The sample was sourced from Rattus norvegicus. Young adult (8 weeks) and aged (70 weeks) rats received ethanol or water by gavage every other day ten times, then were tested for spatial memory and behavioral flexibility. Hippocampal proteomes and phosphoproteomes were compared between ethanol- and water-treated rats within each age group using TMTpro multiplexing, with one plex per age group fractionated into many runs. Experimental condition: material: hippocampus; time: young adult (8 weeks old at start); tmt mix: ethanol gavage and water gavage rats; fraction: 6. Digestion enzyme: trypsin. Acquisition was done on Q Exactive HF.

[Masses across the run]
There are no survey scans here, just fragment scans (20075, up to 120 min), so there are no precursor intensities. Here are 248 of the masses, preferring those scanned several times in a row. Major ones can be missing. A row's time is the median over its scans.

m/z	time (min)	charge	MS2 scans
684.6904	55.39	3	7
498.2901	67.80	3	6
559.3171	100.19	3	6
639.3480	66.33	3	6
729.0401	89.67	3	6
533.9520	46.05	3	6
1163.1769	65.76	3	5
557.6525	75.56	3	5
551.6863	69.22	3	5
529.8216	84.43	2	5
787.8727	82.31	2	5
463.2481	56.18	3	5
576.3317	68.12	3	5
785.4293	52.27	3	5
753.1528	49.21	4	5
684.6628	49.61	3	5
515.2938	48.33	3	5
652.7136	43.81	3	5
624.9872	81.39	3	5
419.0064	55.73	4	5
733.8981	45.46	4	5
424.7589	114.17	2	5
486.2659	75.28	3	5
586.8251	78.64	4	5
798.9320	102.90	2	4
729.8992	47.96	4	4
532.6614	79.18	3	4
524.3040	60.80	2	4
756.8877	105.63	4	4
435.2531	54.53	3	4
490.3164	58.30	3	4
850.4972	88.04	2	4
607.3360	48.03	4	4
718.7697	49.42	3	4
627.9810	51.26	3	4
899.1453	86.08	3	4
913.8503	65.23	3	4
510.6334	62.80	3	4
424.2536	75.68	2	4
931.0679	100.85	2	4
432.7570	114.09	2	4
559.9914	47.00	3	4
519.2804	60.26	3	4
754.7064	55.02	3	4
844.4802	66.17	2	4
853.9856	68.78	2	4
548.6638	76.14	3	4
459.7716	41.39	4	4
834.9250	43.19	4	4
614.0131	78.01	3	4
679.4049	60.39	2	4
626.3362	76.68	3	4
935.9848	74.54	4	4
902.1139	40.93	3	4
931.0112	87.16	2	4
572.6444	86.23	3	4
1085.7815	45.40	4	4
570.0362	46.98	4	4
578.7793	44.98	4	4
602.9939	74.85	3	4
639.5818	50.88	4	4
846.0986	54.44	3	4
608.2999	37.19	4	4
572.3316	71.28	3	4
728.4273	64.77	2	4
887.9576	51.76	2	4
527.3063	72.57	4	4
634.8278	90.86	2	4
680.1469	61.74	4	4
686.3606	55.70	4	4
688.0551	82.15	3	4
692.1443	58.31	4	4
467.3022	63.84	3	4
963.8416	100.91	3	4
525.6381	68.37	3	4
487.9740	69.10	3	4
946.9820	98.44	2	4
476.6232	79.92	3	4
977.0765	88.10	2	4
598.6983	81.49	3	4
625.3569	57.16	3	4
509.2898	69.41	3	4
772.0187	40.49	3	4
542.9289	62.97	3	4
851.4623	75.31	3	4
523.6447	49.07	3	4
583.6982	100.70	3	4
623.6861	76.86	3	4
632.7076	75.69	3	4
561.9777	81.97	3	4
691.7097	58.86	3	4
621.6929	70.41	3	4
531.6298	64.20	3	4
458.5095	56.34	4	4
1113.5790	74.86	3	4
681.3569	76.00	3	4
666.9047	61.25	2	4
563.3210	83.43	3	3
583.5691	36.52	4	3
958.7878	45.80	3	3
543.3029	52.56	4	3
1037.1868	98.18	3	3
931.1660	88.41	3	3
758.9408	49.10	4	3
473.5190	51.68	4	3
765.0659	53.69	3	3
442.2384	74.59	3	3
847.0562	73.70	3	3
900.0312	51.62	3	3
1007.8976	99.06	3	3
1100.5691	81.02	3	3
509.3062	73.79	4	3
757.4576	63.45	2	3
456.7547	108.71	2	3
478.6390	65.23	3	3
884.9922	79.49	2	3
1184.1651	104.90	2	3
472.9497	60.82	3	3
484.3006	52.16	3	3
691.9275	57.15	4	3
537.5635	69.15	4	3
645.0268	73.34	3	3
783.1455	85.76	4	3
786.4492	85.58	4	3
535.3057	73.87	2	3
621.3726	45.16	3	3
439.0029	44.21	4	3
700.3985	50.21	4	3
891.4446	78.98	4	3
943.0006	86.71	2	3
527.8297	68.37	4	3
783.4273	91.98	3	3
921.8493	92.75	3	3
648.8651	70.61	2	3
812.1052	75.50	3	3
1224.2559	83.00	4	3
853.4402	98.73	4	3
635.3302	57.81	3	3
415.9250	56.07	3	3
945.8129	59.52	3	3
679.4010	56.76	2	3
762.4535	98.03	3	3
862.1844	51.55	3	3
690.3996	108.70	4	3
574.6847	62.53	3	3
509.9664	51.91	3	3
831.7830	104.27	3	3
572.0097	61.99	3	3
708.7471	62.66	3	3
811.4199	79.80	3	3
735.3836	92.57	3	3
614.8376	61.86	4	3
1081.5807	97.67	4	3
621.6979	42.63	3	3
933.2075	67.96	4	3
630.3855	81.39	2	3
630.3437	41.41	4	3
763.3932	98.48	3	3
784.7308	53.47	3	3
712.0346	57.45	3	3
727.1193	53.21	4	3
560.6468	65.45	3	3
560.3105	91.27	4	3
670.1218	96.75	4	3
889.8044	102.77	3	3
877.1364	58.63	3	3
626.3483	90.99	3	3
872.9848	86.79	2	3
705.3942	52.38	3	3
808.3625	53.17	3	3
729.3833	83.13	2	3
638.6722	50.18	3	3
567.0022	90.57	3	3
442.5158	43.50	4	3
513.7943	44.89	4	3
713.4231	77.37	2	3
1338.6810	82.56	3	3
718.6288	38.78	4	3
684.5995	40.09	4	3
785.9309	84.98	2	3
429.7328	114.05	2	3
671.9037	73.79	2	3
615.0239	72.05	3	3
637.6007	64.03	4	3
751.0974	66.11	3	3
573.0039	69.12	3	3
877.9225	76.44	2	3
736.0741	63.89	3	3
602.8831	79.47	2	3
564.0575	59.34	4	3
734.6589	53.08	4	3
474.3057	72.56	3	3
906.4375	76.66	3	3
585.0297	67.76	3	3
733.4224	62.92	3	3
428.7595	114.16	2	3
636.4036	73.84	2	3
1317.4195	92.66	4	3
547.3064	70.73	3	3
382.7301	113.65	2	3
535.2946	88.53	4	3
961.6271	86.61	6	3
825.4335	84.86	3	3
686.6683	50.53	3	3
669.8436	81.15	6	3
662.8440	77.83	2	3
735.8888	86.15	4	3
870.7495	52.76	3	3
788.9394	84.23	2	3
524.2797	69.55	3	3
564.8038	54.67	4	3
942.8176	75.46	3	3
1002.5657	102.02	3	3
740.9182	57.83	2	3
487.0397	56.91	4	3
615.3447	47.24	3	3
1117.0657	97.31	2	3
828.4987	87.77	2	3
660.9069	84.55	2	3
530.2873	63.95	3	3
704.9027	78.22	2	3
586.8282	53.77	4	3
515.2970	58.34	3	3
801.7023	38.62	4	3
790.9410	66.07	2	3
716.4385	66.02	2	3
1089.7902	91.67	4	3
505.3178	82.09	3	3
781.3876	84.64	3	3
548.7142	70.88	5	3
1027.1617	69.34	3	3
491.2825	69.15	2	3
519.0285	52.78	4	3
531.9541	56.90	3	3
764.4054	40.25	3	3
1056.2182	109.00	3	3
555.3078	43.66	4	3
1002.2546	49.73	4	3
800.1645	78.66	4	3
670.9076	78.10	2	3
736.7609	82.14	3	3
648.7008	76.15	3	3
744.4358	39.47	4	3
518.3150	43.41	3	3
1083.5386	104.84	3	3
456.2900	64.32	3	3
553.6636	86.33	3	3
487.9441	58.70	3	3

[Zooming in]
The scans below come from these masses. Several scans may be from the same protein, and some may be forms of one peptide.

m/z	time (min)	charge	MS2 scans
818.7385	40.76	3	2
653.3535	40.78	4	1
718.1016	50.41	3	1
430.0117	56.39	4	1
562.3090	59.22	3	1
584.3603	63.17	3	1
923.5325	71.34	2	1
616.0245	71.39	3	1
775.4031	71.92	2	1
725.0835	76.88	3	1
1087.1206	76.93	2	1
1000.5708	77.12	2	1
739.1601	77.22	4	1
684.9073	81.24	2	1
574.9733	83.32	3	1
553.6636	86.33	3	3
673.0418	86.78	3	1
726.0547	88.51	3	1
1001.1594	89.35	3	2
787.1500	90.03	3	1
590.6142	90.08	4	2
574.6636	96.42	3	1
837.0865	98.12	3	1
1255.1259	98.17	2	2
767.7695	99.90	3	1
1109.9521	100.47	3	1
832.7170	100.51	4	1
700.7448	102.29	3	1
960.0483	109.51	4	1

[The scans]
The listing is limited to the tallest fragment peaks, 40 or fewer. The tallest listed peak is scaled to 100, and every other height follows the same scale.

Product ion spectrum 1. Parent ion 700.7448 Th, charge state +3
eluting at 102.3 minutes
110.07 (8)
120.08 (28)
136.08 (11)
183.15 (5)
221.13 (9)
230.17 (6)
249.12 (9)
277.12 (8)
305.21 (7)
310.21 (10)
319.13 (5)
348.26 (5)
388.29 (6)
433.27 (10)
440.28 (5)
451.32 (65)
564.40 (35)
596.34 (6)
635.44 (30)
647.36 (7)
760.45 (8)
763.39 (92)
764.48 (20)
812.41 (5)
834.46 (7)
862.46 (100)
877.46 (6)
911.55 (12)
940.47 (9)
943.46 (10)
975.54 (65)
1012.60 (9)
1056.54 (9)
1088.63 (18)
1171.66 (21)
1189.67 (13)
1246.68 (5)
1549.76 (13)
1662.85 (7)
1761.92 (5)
Putative peptide: (tmtpro)-QTNDVLLTFEALK(tmtpro)
Assignment confidence: 99%
Ion assignments: y1 = 451.32, y2 = 564.40, y3 = 635.44, y4 = 764.48, y5 = 911.55, y6 = 1012.60, b1 = 433.27, b4 = 763.39, b5 = 862.46, b6 = 975.54, b7 = 1088.63, b8 = 1189.67, b8-18 = 1171.66, a5 = 834.46, int TF-28 = 221.13, int TF = 249.12, int FE = 277.12, imm. F = 120.08, cleaved tag = 305.21

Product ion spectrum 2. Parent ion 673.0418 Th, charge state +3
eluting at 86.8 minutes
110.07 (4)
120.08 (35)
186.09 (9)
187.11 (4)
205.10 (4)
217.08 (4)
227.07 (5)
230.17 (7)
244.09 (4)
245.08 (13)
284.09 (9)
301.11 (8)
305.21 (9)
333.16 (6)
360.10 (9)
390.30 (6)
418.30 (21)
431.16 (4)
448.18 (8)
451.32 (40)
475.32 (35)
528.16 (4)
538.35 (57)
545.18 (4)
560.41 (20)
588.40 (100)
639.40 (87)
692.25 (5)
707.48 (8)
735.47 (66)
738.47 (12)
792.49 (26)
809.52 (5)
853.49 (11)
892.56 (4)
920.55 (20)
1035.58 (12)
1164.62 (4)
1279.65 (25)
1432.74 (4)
Putative peptide: (tmtpro)-IGIFGQDEDVTSK(tmtpro)
Assignment confidence: 99%
Ion assignments: y1 = 451.32, y2 = 538.35, y3 = 639.40, y4 = 738.47, y5 = 853.49, b1 = 418.30, b2 = 475.32, b3 = 588.40, b4 = 735.47, b5 = 792.49, b6 = 920.55, b7 = 1035.58, b8 = 1164.62, b9 = 1279.65, a1 = 390.30, a3 = 560.41, a4 = 707.48, a6 = 892.56, int GQ = 186.09, int FG = 205.10, int DE-28 = 217.08, int DE-18 = 227.07, int QD = 244.09, int DE = 245.08, int GQD = 301.11, int FGQ = 333.16, int DED = 360.10, int FGQD = 448.18, imm. F = 120.08, cleaved tag = 305.21

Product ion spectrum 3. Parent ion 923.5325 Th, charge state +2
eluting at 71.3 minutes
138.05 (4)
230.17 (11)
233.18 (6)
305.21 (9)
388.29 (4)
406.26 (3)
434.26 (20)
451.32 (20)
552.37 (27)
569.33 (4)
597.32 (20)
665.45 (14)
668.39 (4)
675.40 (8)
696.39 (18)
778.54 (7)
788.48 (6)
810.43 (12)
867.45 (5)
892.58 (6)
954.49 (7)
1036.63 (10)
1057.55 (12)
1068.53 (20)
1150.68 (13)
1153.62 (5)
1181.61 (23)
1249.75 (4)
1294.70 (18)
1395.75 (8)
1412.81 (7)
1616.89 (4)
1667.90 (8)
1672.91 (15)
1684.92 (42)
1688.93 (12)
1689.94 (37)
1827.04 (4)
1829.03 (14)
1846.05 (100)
Putative peptide: (tmtpro)-EYVNGSNLITK(tmtpro)
Assignment confidence: 99%
Ion assignments: y1 = 451.32, y2 = 552.37, y3 = 665.45, y4 = 778.54, y5 = 892.58, y7 = 1036.63, y8 = 1150.68, y9 = 1249.75, y10 = 1412.81, b1 = 434.26, b2 = 597.32, b3 = 696.39, b4 = 810.43, b5 = 867.45, b6 = 954.49, b7 = 1068.53, b8 = 1181.61, b9 = 1294.70, b10 = 1395.75, a1 = 406.26, a2 = 569.33, a3 = 668.39, a8 = 1153.62, precursor = 1846.05, cleaved tag = 305.21

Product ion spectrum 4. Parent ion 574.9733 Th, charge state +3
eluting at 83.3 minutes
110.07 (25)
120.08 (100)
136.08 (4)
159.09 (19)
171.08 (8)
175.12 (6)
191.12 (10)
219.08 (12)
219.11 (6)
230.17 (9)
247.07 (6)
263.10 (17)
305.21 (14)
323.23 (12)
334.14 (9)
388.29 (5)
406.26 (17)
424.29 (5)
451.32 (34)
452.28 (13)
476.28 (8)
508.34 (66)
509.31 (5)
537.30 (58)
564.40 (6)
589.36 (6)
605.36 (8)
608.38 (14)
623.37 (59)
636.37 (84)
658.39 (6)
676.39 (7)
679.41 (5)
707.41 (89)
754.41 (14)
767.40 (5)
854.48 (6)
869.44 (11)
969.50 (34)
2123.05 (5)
Putative peptide: (tmtpro)-TMVAFDMDGK(tmtpro)
Assignment confidence: 99%
Ion assignments: y1 = 451.32, y2 = 508.34, y3 = 623.37, y4 = 754.41, y5 = 869.44, b1 = 406.26, b2 = 537.30, b3 = 636.37, b4 = 707.41, b5 = 854.48, b6 = 969.50, y3-18 = 605.36, a2 = 509.31, a3 = 608.38, a4 = 679.41, int AF-28 = 191.12, int DM-28 = 219.08, int AF = 219.11, int DM = 247.07, int FD = 263.10, int AFD = 334.14, imm. F = 120.08, cleaved tag = 305.21

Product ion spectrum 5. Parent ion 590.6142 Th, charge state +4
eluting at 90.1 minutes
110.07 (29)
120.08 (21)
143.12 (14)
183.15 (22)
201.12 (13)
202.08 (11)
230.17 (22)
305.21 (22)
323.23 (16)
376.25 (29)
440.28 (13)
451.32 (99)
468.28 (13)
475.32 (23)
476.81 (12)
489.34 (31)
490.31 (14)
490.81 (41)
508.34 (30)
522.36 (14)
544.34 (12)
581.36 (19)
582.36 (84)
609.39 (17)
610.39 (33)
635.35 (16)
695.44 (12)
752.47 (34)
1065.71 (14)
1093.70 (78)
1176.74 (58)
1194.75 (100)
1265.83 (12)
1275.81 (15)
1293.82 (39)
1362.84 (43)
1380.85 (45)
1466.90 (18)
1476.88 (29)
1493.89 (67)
Putative peptide: (tmtpro)-K(tmtpro)GWLTVSNIGIMK(tmtpro)
Assignment confidence: 99%
Ion assignments: y1 = 451.32, y2 = 582.36, y3 = 695.44, y4 = 752.47, b3(2+) = 490.81, b4 = 1093.70, b5 = 1194.75, b6 = 1293.82, b7 = 1380.85, b5-18 = 1176.74, b6-18 = 1275.81, b7-18 = 1362.84, b8-18 = 1476.88, a4 = 1065.71, a6 = 1265.83, int TV = 201.12, int SN = 202.08, cleaved tag = 305.21

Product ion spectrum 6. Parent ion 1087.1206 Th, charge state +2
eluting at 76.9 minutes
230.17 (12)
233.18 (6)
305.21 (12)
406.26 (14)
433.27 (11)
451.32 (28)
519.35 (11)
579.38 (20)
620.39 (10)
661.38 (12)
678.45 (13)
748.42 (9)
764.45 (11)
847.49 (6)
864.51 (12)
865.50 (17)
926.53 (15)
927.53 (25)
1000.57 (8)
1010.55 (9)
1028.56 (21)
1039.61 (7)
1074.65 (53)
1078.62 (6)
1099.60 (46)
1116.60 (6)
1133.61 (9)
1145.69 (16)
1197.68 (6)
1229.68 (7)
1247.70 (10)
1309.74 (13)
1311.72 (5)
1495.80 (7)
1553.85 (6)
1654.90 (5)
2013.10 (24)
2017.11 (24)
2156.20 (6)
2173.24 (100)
Putative peptide: (tmtpro)-TITGSTYAPIGEVQK(tmtpro)
Assignment confidence: 99%
Ion assignments: y1 = 451.32, y2 = 579.38, y3 = 678.45, y5 = 864.51, y7 = 1074.65, y8 = 1145.69, y12 = 1553.85, y13 = 1654.90, b1 = 406.26, b2 = 519.35, b3 = 620.39, b5 = 764.45, b6 = 865.50, b7 = 1028.56, b8 = 1099.60, b10 = 1309.74, b12 = 1495.80, b6-18 = 847.49, b7-18 = 1010.55, a7 = 1000.57, precursor-17(2+) = 1078.62, precursor = 2173.24, cleaved tag = 305.21

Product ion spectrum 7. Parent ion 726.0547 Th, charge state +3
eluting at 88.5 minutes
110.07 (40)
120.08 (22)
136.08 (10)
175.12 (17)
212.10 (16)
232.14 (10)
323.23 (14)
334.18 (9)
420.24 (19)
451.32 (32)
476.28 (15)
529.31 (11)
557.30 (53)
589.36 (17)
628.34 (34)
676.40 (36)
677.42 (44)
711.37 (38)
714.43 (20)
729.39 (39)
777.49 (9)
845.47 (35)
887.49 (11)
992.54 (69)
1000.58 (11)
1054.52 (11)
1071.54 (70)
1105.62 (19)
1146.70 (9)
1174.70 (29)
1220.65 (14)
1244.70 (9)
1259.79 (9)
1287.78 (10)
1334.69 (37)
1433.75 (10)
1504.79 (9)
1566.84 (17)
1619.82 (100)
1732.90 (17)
Putative peptide: (tmtpro)-DHATLNDIFMNNVIVR
Assignment confidence: 99%
Ion assignments: y1 = 175.12, y6 = 714.43, y7 = 845.47, y8 = 992.54, y9 = 1105.62, y10 = 1220.65, y11 = 1334.69, b1 = 420.24, b2 = 557.30, b3 = 628.34, b4 = 729.39, b7 = 1071.54, b4-18 = 711.37, b7-17 = 1054.52, a2 = 529.31, imm. H = 110.07, imm. F = 120.08

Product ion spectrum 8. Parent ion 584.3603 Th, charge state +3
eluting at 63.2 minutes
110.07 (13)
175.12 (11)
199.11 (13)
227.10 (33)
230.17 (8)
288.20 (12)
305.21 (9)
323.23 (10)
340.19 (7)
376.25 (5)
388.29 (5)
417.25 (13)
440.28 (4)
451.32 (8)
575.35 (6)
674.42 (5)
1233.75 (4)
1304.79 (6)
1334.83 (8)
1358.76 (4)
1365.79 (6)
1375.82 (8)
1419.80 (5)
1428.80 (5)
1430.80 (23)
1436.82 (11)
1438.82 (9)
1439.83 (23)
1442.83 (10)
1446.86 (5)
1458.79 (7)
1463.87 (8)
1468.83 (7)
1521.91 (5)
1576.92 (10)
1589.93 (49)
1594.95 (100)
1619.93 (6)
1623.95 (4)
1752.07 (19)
Putative peptide: (tmtpro)-AAAGVLK(tmtpro)DELR
Assignment confidence: 99%
Ion assignments: y1 = 175.12, y2 = 288.20, y3 = 417.25, y8 = 1233.75, y9 = 1304.79, y10 = 1375.82, b1 = 376.25, b4 = 575.35, b5 = 674.42, b8 = 1334.83, b9 = 1463.87, cleaved tag = 305.21

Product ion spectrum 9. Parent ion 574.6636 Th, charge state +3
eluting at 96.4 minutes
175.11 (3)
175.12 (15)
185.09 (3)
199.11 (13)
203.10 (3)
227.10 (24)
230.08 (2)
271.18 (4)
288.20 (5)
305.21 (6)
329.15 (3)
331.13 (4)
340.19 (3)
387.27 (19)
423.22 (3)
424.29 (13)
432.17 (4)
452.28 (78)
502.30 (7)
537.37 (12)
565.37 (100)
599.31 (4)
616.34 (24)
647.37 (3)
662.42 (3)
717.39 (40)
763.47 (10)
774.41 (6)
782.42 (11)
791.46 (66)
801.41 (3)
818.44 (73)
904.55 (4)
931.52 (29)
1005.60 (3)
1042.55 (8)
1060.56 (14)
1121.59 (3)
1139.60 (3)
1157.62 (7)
Putative peptide: (tmtpro)-FIPEITTNDVLR
Assignment confidence: 99%
Ion assignments: y1 = 175.12, y2 = 288.20, y3 = 387.27, y4 = 502.30, y5 = 616.34, y6 = 717.39, y7 = 818.44, y8 = 931.52, y9 = 1060.56, y10 = 1157.62, b1 = 452.28, b2 = 565.37, b3 = 662.42, b4 = 791.46, b5 = 904.55, b6 = 1005.60, y2-17 = 271.18, y5-17 = 599.31, y7-17 = 801.41, y9-18 = 1042.55, y10-18 = 1139.60, a1 = 424.29, a2 = 537.37, a4 = 763.47, int TT-28 = 175.11, int TT-18 = 185.09, int PE-28 = 199.11, int TT = 203.10, int PE = 227.10, int ND = 230.08, int NDV = 329.15, int TND = 331.13, int IPE = 340.19, int TTND = 432.17, cleaved tag = 305.21

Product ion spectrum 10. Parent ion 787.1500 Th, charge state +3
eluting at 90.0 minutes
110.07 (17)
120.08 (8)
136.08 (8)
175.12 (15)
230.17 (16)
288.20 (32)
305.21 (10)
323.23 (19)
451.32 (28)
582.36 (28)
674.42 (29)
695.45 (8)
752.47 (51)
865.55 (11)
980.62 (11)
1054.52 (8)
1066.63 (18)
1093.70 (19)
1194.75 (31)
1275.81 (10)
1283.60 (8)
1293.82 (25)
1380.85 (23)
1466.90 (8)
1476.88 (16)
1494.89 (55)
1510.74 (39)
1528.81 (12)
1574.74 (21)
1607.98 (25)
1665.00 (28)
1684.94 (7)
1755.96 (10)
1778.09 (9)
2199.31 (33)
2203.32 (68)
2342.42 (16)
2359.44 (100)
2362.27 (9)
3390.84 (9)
The same neutral mass as scan 5, at another charge and at about the same time. The peaks in common include that scan's b4, b5, b6, b7, y1, y2, y3 and y4.
Putative peptide: (tmtpro)-K(tmtpro)GWLTVSNIGIMK(tmtpro)
Assignment confidence: 99%
Ion assignments: y1 = 451.32, y2 = 582.36, y3 = 695.45, y4 = 752.47, y5 = 865.55, y7 = 1066.63, b3 = 980.62, b4 = 1093.70, b5 = 1194.75, b6 = 1293.82, b7 = 1380.85, b8 = 1494.89, b9 = 1607.98, b10 = 1665.00, b11 = 1778.09, b6-18 = 1275.81, b8-18 = 1476.88, a8 = 1466.90, precursor = 2359.44, cleaved tag = 305.21

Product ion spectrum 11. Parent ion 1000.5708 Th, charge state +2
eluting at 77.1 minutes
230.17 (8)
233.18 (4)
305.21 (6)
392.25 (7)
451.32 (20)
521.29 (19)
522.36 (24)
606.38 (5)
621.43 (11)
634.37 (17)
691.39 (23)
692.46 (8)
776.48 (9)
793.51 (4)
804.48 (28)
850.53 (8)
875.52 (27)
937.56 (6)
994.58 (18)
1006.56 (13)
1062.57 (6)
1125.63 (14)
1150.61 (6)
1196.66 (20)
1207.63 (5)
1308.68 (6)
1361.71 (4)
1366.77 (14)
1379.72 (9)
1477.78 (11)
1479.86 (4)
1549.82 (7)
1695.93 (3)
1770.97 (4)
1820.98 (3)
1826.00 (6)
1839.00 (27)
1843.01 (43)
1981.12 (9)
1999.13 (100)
Putative peptide: (tmtpro)-SEIGIAMGSGTAVAK(tmtpro)
Assignment confidence: 99%
Ion assignments: y1 = 451.32, y2 = 522.36, y3 = 621.43, y4 = 692.46, y5 = 793.51, y6 = 850.53, y7 = 937.56, y8 = 994.58, y9 = 1125.63, y10 = 1196.66, y12 = 1366.77, y13 = 1479.86, b1 = 392.25, b2 = 521.29, b3 = 634.37, b4 = 691.39, b5 = 804.48, b6 = 875.52, b7 = 1006.56, b9 = 1150.61, b10 = 1207.63, b11 = 1308.68, b12 = 1379.72, b14 = 1549.82, y5-17 = 776.48, b12-18 = 1361.71, a3 = 606.38, cleaved tag = 305.21

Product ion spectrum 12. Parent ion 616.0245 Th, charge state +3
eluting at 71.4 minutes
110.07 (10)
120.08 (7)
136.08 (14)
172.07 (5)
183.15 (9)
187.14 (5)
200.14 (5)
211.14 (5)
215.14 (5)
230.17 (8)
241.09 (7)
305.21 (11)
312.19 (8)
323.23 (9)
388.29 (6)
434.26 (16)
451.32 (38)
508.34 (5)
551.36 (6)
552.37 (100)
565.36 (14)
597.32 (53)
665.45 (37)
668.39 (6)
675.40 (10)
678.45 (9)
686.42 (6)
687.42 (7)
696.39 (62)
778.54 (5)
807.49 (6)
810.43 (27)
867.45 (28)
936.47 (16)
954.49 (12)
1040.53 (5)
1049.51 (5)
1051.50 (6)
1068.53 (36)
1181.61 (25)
The same neutral mass as scan 3, in a different charge state and at about the same time. Shared peaks include scan 3's b5, b6, b7, b8, y1, y2, y3 and y4.
Putative peptide: (tmtpro)-EYVNGSNLITK(tmtpro)
Assignment confidence: 99%
Ion assignments: y1 = 451.32, y2 = 552.37, y3 = 665.45, y4 = 778.54, b1 = 434.26, b2 = 597.32, b3 = 696.39, b4 = 810.43, b5 = 867.45, b6 = 954.49, b7 = 1068.53, b8 = 1181.61, b6-18 = 936.47, b7-17 = 1051.50, a3 = 668.39, a7 = 1040.53, int NG = 172.07, int IT-28 = 187.14, int IT = 215.14, imm. Y = 136.08, cleaved tag = 305.21

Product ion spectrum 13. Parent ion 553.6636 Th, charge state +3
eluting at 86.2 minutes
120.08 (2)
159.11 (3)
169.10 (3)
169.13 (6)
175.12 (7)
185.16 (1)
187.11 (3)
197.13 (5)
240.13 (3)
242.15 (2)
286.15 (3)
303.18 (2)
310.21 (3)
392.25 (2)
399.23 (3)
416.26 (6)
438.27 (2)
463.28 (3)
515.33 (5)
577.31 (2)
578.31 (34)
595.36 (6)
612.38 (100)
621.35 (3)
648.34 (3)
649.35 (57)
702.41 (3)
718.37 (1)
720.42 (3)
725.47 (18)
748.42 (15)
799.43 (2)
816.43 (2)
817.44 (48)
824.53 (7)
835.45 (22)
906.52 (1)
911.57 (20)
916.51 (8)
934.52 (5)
Putative peptide: (tmtpro)-SADAVSVIPVLQR
Assignment confidence: 99%
Ion assignments: y1 = 175.12, y2 = 303.18, y3 = 416.26, y4 = 515.33, y5 = 612.38, y6 = 725.47, y7 = 824.53, y8 = 911.57, b1 = 392.25, b2 = 463.28, b3 = 578.31, b4 = 649.35, b5 = 748.42, b6 = 835.45, b7 = 934.52, y2-17 = 286.15, y3-17 = 399.23, y5-17 = 595.36, b6-18 = 817.44, b7-18 = 916.51, a4 = 621.35, a5 = 720.42, a7 = 906.52, int VS-28 = 159.11, int VS-18 = 169.10, int PV-28 = 169.13, int VS = 187.11, int PV = 197.13, int LQ = 242.15, int VIP = 310.21, int PVLQ = 438.27

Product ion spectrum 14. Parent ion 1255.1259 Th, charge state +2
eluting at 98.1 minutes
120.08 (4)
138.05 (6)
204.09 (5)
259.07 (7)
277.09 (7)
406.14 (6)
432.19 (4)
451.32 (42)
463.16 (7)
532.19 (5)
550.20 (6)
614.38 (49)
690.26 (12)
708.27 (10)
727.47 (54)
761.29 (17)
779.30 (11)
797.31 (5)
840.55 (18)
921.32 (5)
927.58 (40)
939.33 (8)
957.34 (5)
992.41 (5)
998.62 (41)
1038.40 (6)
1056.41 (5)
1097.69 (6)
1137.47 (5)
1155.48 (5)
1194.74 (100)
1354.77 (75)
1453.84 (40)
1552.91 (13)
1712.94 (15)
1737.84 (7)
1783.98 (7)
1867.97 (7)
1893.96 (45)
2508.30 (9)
Putative peptide: EM(ox)FGSGTAC(cam)VVC(cam)PVASILYK(tmtpro)
Assignment confidence: 99%
Ion assignments: y1 = 451.32, y2 = 614.38, y3 = 727.47, y4 = 840.55, y5 = 927.58, y6 = 998.62, y7 = 1097.69, y8 = 1194.74, y9 = 1354.77, y10 = 1453.84, y11 = 1552.91, y12 = 1712.94, y13 = 1783.98, b2 = 277.09, b8 = 797.31, b9 = 957.34, b10 = 1056.41, b11 = 1155.48, b2-18 = 259.07, b3-18 = 406.14, b4-18 = 463.16, b5-18 = 550.20, b7-18 = 708.27, b8-18 = 779.30, b9-18 = 939.33, b10-64 = 992.41, b10-18 = 1038.40, b11-18 = 1137.47, int TAC(cam)V = 432.19, imm. F = 120.08

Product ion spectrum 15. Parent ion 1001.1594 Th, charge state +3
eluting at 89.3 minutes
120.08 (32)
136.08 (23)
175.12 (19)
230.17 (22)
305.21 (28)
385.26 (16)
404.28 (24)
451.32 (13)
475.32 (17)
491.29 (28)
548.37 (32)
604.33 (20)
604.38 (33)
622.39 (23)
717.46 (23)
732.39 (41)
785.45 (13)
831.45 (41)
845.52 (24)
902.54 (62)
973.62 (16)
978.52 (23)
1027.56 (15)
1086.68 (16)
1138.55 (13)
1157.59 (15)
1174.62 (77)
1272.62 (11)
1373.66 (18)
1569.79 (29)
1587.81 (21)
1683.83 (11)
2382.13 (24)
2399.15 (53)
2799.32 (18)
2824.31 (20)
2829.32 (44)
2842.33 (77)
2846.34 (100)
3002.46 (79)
Putative peptide: (tmtpro)-PSDQVFC(cam)YNPVTDC(cam)WSTVRPLR
Assignment confidence: 90%
Ion assignments: y1 = 175.12, y3 = 385.26, y9 = 1174.62, b3 = 604.33, b4 = 732.39, b5 = 831.45, b6 = 978.52, b7 = 1138.55, y9-17 = 1157.59, y10-17 = 1272.62, y11-17 = 1373.66, y13-17 = 1569.79, y14-17 = 1683.83, imm. F = 120.08, imm. Y = 136.08, cleaved tag = 305.21

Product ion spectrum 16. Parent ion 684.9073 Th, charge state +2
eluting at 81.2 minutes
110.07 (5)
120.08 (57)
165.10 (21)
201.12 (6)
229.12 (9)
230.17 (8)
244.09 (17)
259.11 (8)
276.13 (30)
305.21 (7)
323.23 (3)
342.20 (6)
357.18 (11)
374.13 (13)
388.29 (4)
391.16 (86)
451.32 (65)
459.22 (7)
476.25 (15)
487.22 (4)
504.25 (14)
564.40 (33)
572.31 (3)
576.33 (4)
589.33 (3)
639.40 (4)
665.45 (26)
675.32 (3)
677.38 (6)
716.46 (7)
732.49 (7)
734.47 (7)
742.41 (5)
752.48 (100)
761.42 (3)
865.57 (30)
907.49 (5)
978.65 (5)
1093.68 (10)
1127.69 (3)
Putative peptide: FQDLISTIK(tmtpro)
Assignment confidence: 99%
Ion assignments: y1 = 451.32, y2 = 564.40, y3 = 665.45, y4 = 752.48, y5 = 865.57, y6 = 978.65, y7 = 1093.68, b2 = 276.13, b3 = 391.16, b4 = 504.25, y4-18 = 734.47, b2-17 = 259.11, b3-17 = 374.13, b4-17 = 487.22, a4 = 476.25, int IS = 201.12, int DL = 229.12, int QD = 244.09, int DLI = 342.20, int QDL = 357.18, imm. F = 120.08, cleaved tag = 305.21

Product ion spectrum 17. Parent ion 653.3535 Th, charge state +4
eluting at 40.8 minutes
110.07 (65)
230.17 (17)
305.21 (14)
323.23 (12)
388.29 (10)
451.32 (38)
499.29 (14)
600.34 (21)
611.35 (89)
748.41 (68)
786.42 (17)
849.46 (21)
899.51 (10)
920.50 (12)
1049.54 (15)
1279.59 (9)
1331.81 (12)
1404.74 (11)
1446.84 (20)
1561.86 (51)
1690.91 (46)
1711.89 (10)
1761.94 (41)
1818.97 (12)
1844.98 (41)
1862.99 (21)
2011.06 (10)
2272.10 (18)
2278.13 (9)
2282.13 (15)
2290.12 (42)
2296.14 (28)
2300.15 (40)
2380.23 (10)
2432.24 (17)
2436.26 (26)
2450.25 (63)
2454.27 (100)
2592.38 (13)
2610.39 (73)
Putative peptide: (tmtpro)-GHTWLK(tmtpro)DDEATHC(cam)K(tmtpro)
Assignment confidence: 99%
Ion assignments: y1 = 451.32, y2 = 611.35, y3 = 748.41, y4 = 849.46, y5 = 920.50, y6 = 1049.54, y8 = 1279.59, y9 = 1711.89, y11 = 2011.06, b2 = 499.29, b3 = 600.34, b4 = 786.42, b5 = 899.51, b6 = 1331.81, b7 = 1446.84, b8 = 1561.86, b9 = 1690.91, b10 = 1761.94, b11 = 1862.99, b11-18 = 1844.98, precursor = 2610.39, imm. H = 110.07, cleaved tag = 305.21

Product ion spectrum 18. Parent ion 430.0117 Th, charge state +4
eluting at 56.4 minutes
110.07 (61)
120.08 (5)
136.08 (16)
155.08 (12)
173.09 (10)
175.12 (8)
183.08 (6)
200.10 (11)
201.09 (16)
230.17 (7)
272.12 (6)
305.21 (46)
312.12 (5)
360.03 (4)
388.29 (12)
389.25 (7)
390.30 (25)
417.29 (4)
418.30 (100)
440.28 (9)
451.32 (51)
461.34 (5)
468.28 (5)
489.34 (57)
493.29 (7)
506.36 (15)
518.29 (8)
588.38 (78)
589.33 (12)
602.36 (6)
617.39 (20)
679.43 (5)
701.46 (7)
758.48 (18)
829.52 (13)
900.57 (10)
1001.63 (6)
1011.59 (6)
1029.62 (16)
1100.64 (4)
Putative peptide: (tmtpro)-LAQAEAAGLHK(tmtpro)
Assignment confidence: 99%
Ion assignments: y1 = 451.32, y2 = 588.38, y3 = 701.46, y4 = 758.48, y5 = 829.52, y8 = 1100.64, b1 = 418.30, b2 = 489.34, b3 = 617.39, y7-18 = 1011.59, a1 = 390.30, a2 = 461.34, int AE-28 = 173.09, int AE-18 = 183.08, int AQ = 200.10, int AE = 201.09, int AEA = 272.12, imm. H = 110.07, cleaved tag = 305.21

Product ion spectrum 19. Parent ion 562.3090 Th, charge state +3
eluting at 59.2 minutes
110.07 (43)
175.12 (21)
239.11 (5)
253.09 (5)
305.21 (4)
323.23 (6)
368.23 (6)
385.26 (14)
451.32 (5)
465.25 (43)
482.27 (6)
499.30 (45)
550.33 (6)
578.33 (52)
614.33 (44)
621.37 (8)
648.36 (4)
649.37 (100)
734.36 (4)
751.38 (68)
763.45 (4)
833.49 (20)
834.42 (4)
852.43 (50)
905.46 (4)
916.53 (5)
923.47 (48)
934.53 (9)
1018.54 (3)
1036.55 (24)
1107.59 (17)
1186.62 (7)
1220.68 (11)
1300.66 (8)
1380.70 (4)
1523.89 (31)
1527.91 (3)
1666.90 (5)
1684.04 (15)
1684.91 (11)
Putative peptide: (tmtpro)-C(cam)LALATHDNPLR
Assignment confidence: 99%
Ion assignments: y1 = 175.12, y3 = 385.26, y4 = 499.30, y5 = 614.33, y6 = 751.38, y7 = 852.43, y8 = 923.47, y9 = 1036.55, y10 = 1107.59, y11 = 1220.68, b1 = 465.25, b2 = 578.33, b3 = 649.37, b5 = 833.49, b6 = 934.53, b8 = 1186.62, b9 = 1300.66, y3-17 = 368.23, y4-17 = 482.27, y6-17 = 734.36, y7-18 = 834.42, y8-18 = 905.46, y9-18 = 1018.54, b6-18 = 916.53, a2 = 550.33, a3 = 621.37, precursor = 1684.91, int TH = 239.11, int HD = 253.09, imm. H = 110.07, cleaved tag = 305.21

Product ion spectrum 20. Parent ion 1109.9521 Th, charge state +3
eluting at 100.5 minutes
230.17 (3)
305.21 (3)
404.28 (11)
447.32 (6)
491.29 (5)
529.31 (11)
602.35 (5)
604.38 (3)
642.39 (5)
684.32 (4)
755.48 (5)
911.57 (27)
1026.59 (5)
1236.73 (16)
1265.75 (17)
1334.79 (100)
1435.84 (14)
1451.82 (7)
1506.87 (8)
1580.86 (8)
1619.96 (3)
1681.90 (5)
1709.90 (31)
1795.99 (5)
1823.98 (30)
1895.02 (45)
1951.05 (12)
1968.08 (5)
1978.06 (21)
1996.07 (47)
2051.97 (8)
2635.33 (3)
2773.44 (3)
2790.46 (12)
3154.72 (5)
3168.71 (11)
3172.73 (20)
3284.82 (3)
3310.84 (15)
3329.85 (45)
Putative peptide: (tmtpro)-WINK(tmtpro)DGEEELATPPLDGVILPGVTR
Assignment confidence: 99%
Ion assignments: y5 = 529.31, y6 = 642.39, y7 = 755.48, y9 = 911.57, y10 = 1026.59, y12 = 1236.73, b1 = 491.29, b2 = 604.38, b5 = 1265.75, b7 = 1451.82, b8 = 1580.86, b9 = 1709.90, a9 = 1681.90, cleaved tag = 305.21

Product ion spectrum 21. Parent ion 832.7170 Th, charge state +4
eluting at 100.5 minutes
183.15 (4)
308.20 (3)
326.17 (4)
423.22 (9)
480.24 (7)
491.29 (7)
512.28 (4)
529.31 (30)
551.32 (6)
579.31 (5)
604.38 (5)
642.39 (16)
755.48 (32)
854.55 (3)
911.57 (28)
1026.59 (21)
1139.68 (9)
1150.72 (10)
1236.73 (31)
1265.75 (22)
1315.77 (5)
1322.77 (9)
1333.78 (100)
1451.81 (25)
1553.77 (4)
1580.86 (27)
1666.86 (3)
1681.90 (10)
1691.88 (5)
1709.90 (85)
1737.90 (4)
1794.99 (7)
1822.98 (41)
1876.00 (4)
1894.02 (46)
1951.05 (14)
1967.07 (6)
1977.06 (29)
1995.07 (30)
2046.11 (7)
The same neutral mass as scan 20, in a different charge state and at about the same time. Shared peaks include scan 20's b8, b9, y5, y6, y7, y9, y10 and y12.
Putative peptide: (tmtpro)-WINK(tmtpro)DGEEELATPPLDGVILPGVTR
Assignment confidence: 99%
Ion assignments: y5 = 529.31, y6 = 642.39, y7 = 755.48, y8 = 854.55, y9 = 911.57, y10 = 1026.59, y11 = 1139.68, y12 = 1236.73, y13 = 1333.78, b1 = 491.29, b2 = 604.38, b4 = 1150.72, b5 = 1265.75, b6 = 1322.77, b7 = 1451.81, b8 = 1580.86, b9 = 1709.90, b10 = 1822.98, b11 = 1894.02, b12 = 1995.07, y5-17 = 512.28, y13-18 = 1315.77, b9-18 = 1691.88, b11-18 = 1876.00, b12-18 = 1977.06, a9 = 1681.90, a10 = 1794.99, a12 = 1967.07, int PPL = 308.20, int PLD = 326.17, int PPLD = 423.22, int PPLDG = 480.24, int PPLDGV = 579.31

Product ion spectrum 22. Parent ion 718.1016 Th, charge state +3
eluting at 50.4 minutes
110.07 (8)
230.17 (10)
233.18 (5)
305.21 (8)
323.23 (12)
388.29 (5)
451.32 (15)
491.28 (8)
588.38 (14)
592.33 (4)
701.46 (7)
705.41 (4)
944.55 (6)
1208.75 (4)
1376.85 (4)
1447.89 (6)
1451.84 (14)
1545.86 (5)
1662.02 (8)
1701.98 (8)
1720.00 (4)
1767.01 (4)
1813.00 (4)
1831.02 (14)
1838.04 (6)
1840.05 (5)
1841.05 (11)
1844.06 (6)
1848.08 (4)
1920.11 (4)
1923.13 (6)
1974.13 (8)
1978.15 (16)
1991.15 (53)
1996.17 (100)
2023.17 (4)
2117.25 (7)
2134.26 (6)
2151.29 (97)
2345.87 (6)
Putative peptide: (tmtpro)-ADTIAK(tmtpro)NELHK(tmtpro)
Assignment confidence: 99%
Ion assignments: y1 = 451.32, y2 = 588.38, y3 = 701.46, y5 = 944.55, y6 = 1376.85, y7 = 1447.89, y9 = 1662.02, b2 = 491.28, b3 = 592.33, b4 = 705.41, b6 = 1208.75, b8 = 1451.84, b10 = 1701.98, imm. H = 110.07, cleaved tag = 305.21

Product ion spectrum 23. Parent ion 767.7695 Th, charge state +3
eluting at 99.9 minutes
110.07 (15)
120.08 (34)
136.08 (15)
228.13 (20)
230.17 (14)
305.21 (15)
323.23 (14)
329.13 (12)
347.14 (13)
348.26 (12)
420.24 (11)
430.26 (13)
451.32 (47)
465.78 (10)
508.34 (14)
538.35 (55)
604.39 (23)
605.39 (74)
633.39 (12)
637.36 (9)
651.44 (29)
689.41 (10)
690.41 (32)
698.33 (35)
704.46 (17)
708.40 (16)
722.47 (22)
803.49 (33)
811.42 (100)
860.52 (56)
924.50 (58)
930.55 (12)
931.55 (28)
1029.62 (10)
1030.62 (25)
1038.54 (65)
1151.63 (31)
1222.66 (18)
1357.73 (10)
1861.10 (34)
Putative peptide: (tmtpro)-N(deam)DYLLNLAATNAAISK(tmtpro)
Assignment confidence: 99%
Ion assignments: y1 = 451.32, y2 = 538.35, y3 = 651.44, y4 = 722.47, y11(2+) = 689.41, b1 = 420.24, b3 = 698.33, b4 = 811.42, b5 = 924.50, b6 = 1038.54, b7 = 1151.63, b8 = 1222.66, y4-18 = 704.46, int LN = 228.13, imm. Y = 136.08, cleaved tag = 305.21

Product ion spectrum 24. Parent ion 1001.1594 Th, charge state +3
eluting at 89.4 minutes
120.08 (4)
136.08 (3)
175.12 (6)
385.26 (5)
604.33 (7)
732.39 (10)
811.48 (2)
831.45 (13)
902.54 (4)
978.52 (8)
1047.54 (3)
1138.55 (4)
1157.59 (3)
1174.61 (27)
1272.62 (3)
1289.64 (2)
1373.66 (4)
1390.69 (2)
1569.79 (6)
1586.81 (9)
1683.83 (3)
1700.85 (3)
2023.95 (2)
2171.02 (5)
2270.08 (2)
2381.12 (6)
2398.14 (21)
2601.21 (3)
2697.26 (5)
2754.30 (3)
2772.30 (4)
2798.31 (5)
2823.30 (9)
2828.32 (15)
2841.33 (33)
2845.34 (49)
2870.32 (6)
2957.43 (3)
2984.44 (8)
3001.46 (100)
The same precursor as scan 15 and at about the same time. Shared peaks include that scan's b3, b4, b5, b6, b7, y1, y3 and y9.
Putative peptide: (tmtpro)-PSDQVFC(cam)YNPVTDC(cam)WSTVRPLR
Assignment confidence: 99%
Ion assignments: y1 = 175.12, y3 = 385.26, y9 = 1174.61, y10 = 1289.64, y11 = 1390.69, y13 = 1586.81, y14 = 1700.85, y16 = 2023.95, y17 = 2171.02, y18 = 2270.08, y19 = 2398.14, b3 = 604.33, b4 = 732.39, b5 = 831.45, b6 = 978.52, b7 = 1138.55, y7-17 = 811.48, y9-17 = 1157.59, y10-17 = 1272.62, y11-17 = 1373.66, y13-17 = 1569.79, y14-17 = 1683.83, y19-17 = 2381.12, b20-17 = 2697.26, precursor = 3001.46, imm. F = 120.08, imm. Y = 136.08

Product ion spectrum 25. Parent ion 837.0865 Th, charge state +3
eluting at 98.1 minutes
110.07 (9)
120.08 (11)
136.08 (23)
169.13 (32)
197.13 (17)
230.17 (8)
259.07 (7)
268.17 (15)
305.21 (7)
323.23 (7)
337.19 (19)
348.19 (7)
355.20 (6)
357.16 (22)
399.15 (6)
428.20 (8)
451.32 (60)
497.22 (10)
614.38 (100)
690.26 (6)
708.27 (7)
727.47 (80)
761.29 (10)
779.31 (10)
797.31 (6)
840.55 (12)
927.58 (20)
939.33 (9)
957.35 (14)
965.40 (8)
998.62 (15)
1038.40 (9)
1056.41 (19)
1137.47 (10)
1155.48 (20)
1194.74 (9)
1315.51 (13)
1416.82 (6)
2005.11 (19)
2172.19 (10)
Same neutral mass as scan 14, at another charge and at about the same time. Recurring here: scan 14's b11, y1, y2, y3, y4, y5, y6 and y8.
Putative peptide: EM(ox)FGSGTAC(cam)VVC(cam)PVASILYK(tmtpro)
Assignment confidence: 99%
Ion assignments: y1 = 451.32, y2 = 614.38, y3 = 727.47, y4 = 840.55, y5 = 927.58, y6 = 998.62, y8 = 1194.74, b8 = 797.31, b9 = 957.35, b10 = 1056.41, b11 = 1155.48, b12 = 1315.51, b2-18 = 259.07, b7-18 = 708.27, b8-18 = 779.31, b9-18 = 939.33, b10-18 = 1038.40, b11-18 = 1137.47, int PV-28 = 169.13, int PV = 197.13, int PVA = 268.17, int PVAS = 355.20, int VC(cam)P = 357.16, int C(cam)PVA = 428.20, imm. F = 120.08, imm. Y = 136.08, cleaved tag = 305.21

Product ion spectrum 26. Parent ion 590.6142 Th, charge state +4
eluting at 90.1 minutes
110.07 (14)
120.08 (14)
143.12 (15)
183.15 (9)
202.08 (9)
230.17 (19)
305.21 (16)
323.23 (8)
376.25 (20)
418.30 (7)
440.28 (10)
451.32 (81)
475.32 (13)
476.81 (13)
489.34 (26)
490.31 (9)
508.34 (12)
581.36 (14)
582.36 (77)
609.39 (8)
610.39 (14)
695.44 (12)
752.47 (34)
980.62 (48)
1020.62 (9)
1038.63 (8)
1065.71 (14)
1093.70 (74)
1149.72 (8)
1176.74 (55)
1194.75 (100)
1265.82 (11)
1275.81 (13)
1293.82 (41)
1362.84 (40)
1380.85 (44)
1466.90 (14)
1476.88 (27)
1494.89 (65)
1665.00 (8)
The same precursor as scan 5 and at about the same time. Shared peaks include scan 5's b4, b5, b6, b7, y1, y2, y3 and y4.
Putative peptide: (tmtpro)-K(tmtpro)GWLTVSNIGIMK(tmtpro)
Assignment confidence: 99%
Ion assignments: y1 = 451.32, y2 = 582.36, y3 = 695.44, y4 = 752.47, b3 = 980.62, b4 = 1093.70, b5 = 1194.75, b6 = 1293.82, b7 = 1380.85, b8 = 1494.89, b10 = 1665.00, b5-18 = 1176.74, b6-18 = 1275.81, b7-18 = 1362.84, b8-18 = 1476.88, a4 = 1065.71, a6 = 1265.82, a8 = 1466.90, int SN = 202.08, cleaved tag = 305.21

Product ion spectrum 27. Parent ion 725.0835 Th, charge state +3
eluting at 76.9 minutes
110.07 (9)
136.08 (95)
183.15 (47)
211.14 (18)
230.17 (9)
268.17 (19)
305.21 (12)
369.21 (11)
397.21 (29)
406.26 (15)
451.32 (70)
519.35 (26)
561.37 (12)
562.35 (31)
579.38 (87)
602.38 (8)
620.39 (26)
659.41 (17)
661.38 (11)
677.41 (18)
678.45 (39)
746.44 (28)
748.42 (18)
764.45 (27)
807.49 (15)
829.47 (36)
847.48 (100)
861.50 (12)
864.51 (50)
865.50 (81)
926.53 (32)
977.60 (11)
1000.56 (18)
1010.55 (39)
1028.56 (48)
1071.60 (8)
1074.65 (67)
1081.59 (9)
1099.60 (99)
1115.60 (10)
The same neutral mass as scan 6, at another charge and at about the same time. Recurring here: that scan's b6, b7, b8, y1, y2, y3, y5 and y7.
Putative peptide: (tmtpro)-TITGSTYAPIGEVQK(tmtpro)
Assignment confidence: 99%
Ion assignments: y1 = 451.32, y2 = 579.38, y3 = 678.45, y4 = 807.49, y5 = 864.51, y6 = 977.60, y7 = 1074.65, b1 = 406.26, b2 = 519.35, b3 = 620.39, b4 = 677.41, b5 = 764.45, b6 = 865.50, b7 = 1028.56, b8 = 1099.60, y2-18 = 561.37, y2-17 = 562.35, b3-18 = 602.38, b4-18 = 659.41, b5-18 = 746.44, b6-18 = 847.48, b7-18 = 1010.55, b8-18 = 1081.59, a7 = 1000.56, a8 = 1071.60, int PI-28 = 183.15, int PI = 211.14, int PIG = 268.17, int PIGE = 397.21, imm. Y = 136.08, cleaved tag = 305.21

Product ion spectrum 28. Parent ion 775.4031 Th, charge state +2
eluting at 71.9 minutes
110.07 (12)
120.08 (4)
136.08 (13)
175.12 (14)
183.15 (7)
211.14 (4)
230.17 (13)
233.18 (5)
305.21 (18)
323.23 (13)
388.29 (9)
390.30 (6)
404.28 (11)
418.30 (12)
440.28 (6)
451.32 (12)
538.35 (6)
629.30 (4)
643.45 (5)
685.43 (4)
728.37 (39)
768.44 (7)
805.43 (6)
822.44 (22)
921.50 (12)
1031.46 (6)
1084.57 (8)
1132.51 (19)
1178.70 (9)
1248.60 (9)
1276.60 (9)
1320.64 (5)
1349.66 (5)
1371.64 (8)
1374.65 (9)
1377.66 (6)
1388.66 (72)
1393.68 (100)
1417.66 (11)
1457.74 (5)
Putative peptide: (tmtpro)-ITGMDVYYQR
Assignment confidence: 99%
Ion assignments: y1 = 175.12, y4 = 629.30, y5 = 728.37, y8 = 1031.46, y9 = 1132.51, b1 = 418.30, b5 = 822.44, b6 = 921.50, b7 = 1084.57, a1 = 390.30, imm. Y = 136.08, cleaved tag = 305.21

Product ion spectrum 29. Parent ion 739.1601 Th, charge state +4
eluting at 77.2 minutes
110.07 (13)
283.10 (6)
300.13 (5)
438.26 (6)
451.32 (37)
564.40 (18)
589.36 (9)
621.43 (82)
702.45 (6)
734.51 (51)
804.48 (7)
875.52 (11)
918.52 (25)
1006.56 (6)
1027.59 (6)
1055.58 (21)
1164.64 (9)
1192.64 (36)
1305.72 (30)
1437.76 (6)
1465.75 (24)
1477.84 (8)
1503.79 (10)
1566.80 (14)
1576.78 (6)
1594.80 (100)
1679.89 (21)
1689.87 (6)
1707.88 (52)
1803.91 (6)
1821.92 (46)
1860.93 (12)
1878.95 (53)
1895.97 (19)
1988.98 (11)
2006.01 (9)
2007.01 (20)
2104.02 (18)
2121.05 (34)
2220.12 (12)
Putative peptide: (tmtpro)-NGLLTDHHIC(cam)EINGQNVIGLK(tmtpro)
Assignment confidence: 99%
Ion assignments: y1 = 451.32, y2 = 564.40, y3 = 621.43, y4 = 734.51, b3 = 589.36, b4 = 702.45, b6 = 918.52, b7 = 1055.58, b8 = 1192.64, b9 = 1305.72, b10 = 1465.75, b11 = 1594.80, b12 = 1707.88, b13 = 1821.92, b14 = 1878.95, b15 = 2007.01, b16 = 2121.05, b17 = 2220.12, b11-18 = 1576.78, b12-18 = 1689.87, b13-18 = 1803.91, b14-18 = 1860.93, b15-18 = 1988.98, b16-17 = 2104.02, a7 = 1027.59, a8 = 1164.64, a10 = 1437.76, a11 = 1566.80, a12 = 1679.89, int NGQ = 300.13, imm. H = 110.07

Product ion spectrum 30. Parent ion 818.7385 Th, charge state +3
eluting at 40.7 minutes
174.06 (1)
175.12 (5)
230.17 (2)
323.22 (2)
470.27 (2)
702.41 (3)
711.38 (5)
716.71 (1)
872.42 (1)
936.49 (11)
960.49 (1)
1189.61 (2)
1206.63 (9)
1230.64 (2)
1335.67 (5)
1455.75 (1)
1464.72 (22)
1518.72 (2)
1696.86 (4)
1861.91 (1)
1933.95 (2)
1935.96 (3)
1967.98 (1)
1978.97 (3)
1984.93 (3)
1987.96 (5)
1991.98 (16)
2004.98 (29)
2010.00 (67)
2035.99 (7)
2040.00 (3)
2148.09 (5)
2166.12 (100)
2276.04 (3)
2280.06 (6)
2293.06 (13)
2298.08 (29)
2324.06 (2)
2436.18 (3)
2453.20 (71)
Putative peptide: (ac)-MDPGK(tmtpro)DEENRPQPSGPPTR
Assignment confidence: 99%
Ion assignments: y1 = 175.12, y4 = 470.27, y7 = 711.38, y9 = 936.49, y11 = 1206.63, y12 = 1335.67, y13 = 1464.72, y17 = 2166.12, b1 = 174.06, b10 = 1518.72, b12(2+) = 872.42, b15 = 1984.93, y11-17 = 1189.61, y17-18 = 2148.09, int DPGK(tmtpro) = 702.41

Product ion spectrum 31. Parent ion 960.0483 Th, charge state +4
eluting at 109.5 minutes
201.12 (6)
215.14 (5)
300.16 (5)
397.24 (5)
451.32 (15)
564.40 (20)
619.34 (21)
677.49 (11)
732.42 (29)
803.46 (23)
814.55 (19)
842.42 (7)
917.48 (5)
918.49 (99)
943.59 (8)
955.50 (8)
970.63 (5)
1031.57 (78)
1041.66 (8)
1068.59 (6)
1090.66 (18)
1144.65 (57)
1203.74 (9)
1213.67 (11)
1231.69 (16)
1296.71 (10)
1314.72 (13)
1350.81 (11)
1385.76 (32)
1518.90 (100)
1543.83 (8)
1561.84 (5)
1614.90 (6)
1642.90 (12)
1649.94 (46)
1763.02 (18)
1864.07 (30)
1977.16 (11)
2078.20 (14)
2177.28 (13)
Putative peptide: (tmtpro)-DAQIADILSTAGTVVTITIMPAFIFEHIIK(tmtpro)
Assignment confidence: 99%
Ion assignments: y1 = 451.32, y2 = 564.40, y3 = 677.49, y4 = 814.55, y5 = 943.59, y6 = 1090.66, y7 = 1203.74, y8 = 1350.81, y10 = 1518.90, y11 = 1649.94, y12 = 1763.02, y13 = 1864.07, y14 = 1977.16, y15 = 2078.20, y16 = 2177.28, b3 = 619.34, b4 = 732.42, b5 = 803.46, b6 = 918.49, b7 = 1031.57, b8 = 1144.65, b9 = 1231.69, b13 = 1561.84, b9-18 = 1213.67, b10-18 = 1314.72, b11-18 = 1385.76, b13-18 = 1543.83, b14-18 = 1642.90, int LS = 201.12, int TI = 215.14, int IAD = 300.16

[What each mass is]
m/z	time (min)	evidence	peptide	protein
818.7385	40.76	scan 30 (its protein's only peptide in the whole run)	(ac)-MDPGK(tmtpro)DEENRPQPSGPPTR	Ercc1 (rests on one peptide)
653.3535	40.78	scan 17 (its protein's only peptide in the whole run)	(tmtpro)-GHTWLK(tmtpro)DDEATHC(cam)K(tmtpro)	Rufy1 (rests on one peptide)
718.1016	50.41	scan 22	(tmtpro)-ADTIAK(tmtpro)NELHK(tmtpro)	Septin11
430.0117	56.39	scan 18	(tmtpro)-LAQAEAAGLHK(tmtpro)	Top2b
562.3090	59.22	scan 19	(tmtpro)-C(cam)LALATHDNPLR	Atp2a2
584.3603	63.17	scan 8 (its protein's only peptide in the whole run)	(tmtpro)-AAAGVLK(tmtpro)DELR	Bod1l1 (rests on one peptide)
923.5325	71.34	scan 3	(tmtpro)-EYVNGSNLITK(tmtpro)	Srgap3
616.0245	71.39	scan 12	(tmtpro)-EYVNGSNLITK(tmtpro)	Srgap3
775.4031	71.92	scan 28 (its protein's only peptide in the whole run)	(tmtpro)-ITGMDVYYQR	Lrp1b (rests on one peptide)
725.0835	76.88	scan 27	(tmtpro)-TITGSTYAPIGEVQK(tmtpro)	Atp2a2
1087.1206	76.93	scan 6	(tmtpro)-TITGSTYAPIGEVQK(tmtpro)	Atp2a2
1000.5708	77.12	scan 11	(tmtpro)-SEIGIAMGSGTAVAK(tmtpro)	Atp2a2
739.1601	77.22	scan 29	(tmtpro)-NGLLTDHHIC(cam)EINGQNVIGLK(tmtpro)	Sdcbp
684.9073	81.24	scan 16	FQDLISTIK(tmtpro)	Srgap3
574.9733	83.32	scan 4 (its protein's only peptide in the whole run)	(tmtpro)-TMVAFDMDGK(tmtpro)	Naa35 (rests on one peptide)
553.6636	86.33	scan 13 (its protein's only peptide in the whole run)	(tmtpro)-SADAVSVIPVLQR	Nudt5 (rests on one peptide)
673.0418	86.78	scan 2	(tmtpro)-IGIFGQDEDVTSK(tmtpro)	Atp2a2
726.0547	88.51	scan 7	(tmtpro)-DHATLNDIFMNNVIVR	Srgap3
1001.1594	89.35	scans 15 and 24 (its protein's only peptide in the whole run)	(tmtpro)-PSDQVFC(cam)YNPVTDC(cam)WSTVRPLR	Kbtbd11 (rests on one peptide)
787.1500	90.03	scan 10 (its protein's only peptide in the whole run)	(tmtpro)-K(tmtpro)GWLTVSNIGIMK(tmtpro)	Dnm3 (rests on one peptide)
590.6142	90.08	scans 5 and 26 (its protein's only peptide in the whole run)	(tmtpro)-K(tmtpro)GWLTVSNIGIMK(tmtpro)	Dnm3 (rests on one peptide)
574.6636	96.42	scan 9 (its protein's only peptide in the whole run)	(tmtpro)-FIPEITTNDVLR	L2hgdh (rests on one peptide)
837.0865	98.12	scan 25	EM(ox)FGSGTAC(cam)VVC(cam)PVASILYK(tmtpro)	Bcat1
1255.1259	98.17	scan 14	EM(ox)FGSGTAC(cam)VVC(cam)PVASILYK(tmtpro)	Bcat1
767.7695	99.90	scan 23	(tmtpro)-N(deam)DYLLNLAATNAAISK(tmtpro)	Srgap3
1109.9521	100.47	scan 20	(tmtpro)-WINK(tmtpro)DGEEELATPPLDGVILPGVTR	Bcat1
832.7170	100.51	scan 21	(tmtpro)-WINK(tmtpro)DGEEELATPPLDGVILPGVTR	Bcat1
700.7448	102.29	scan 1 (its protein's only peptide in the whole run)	(tmtpro)-QTNDVLLTFEALK(tmtpro)	Dcaf1 (rests on one peptide)
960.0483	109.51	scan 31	(tmtpro)-DAQIADILSTAGTVVTITIMPAFIFEHIIK(tmtpro)	Sdcbp

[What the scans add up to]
- Scans 2, 6, 11, 19 and 27: 4 peptides of Sarcoplasmic/endoplasmic reticulum calcium ATPase 2 (Atp2a2, P11507). These scans cover residues 383-397, 560-571, 638-650 and 713-727 of its 1043 residues.
- Scans 3, 7, 12, 16 and 23: 4 peptides of SLIT-ROBO Rho GTPase activating protein 3 (Srgap3, A0A8I6GHT9). These scans cover residues 112-127, 241-256, 445-455 and 602-610 of its 1104 residues.
- Scans 14, 20, 21 and 25: 2 peptides of Branched-chain-amino-acid aminotransferase, cytosolic (Bcat1, P54690). These scans cover residues 292-316 and 352-371 of its 411 residues.
- Scans 29 and 31: 2 peptides of Syntenin-1 (Sdcbp, Q9JI92). These scans cover residues 232-282 of its 300 residues.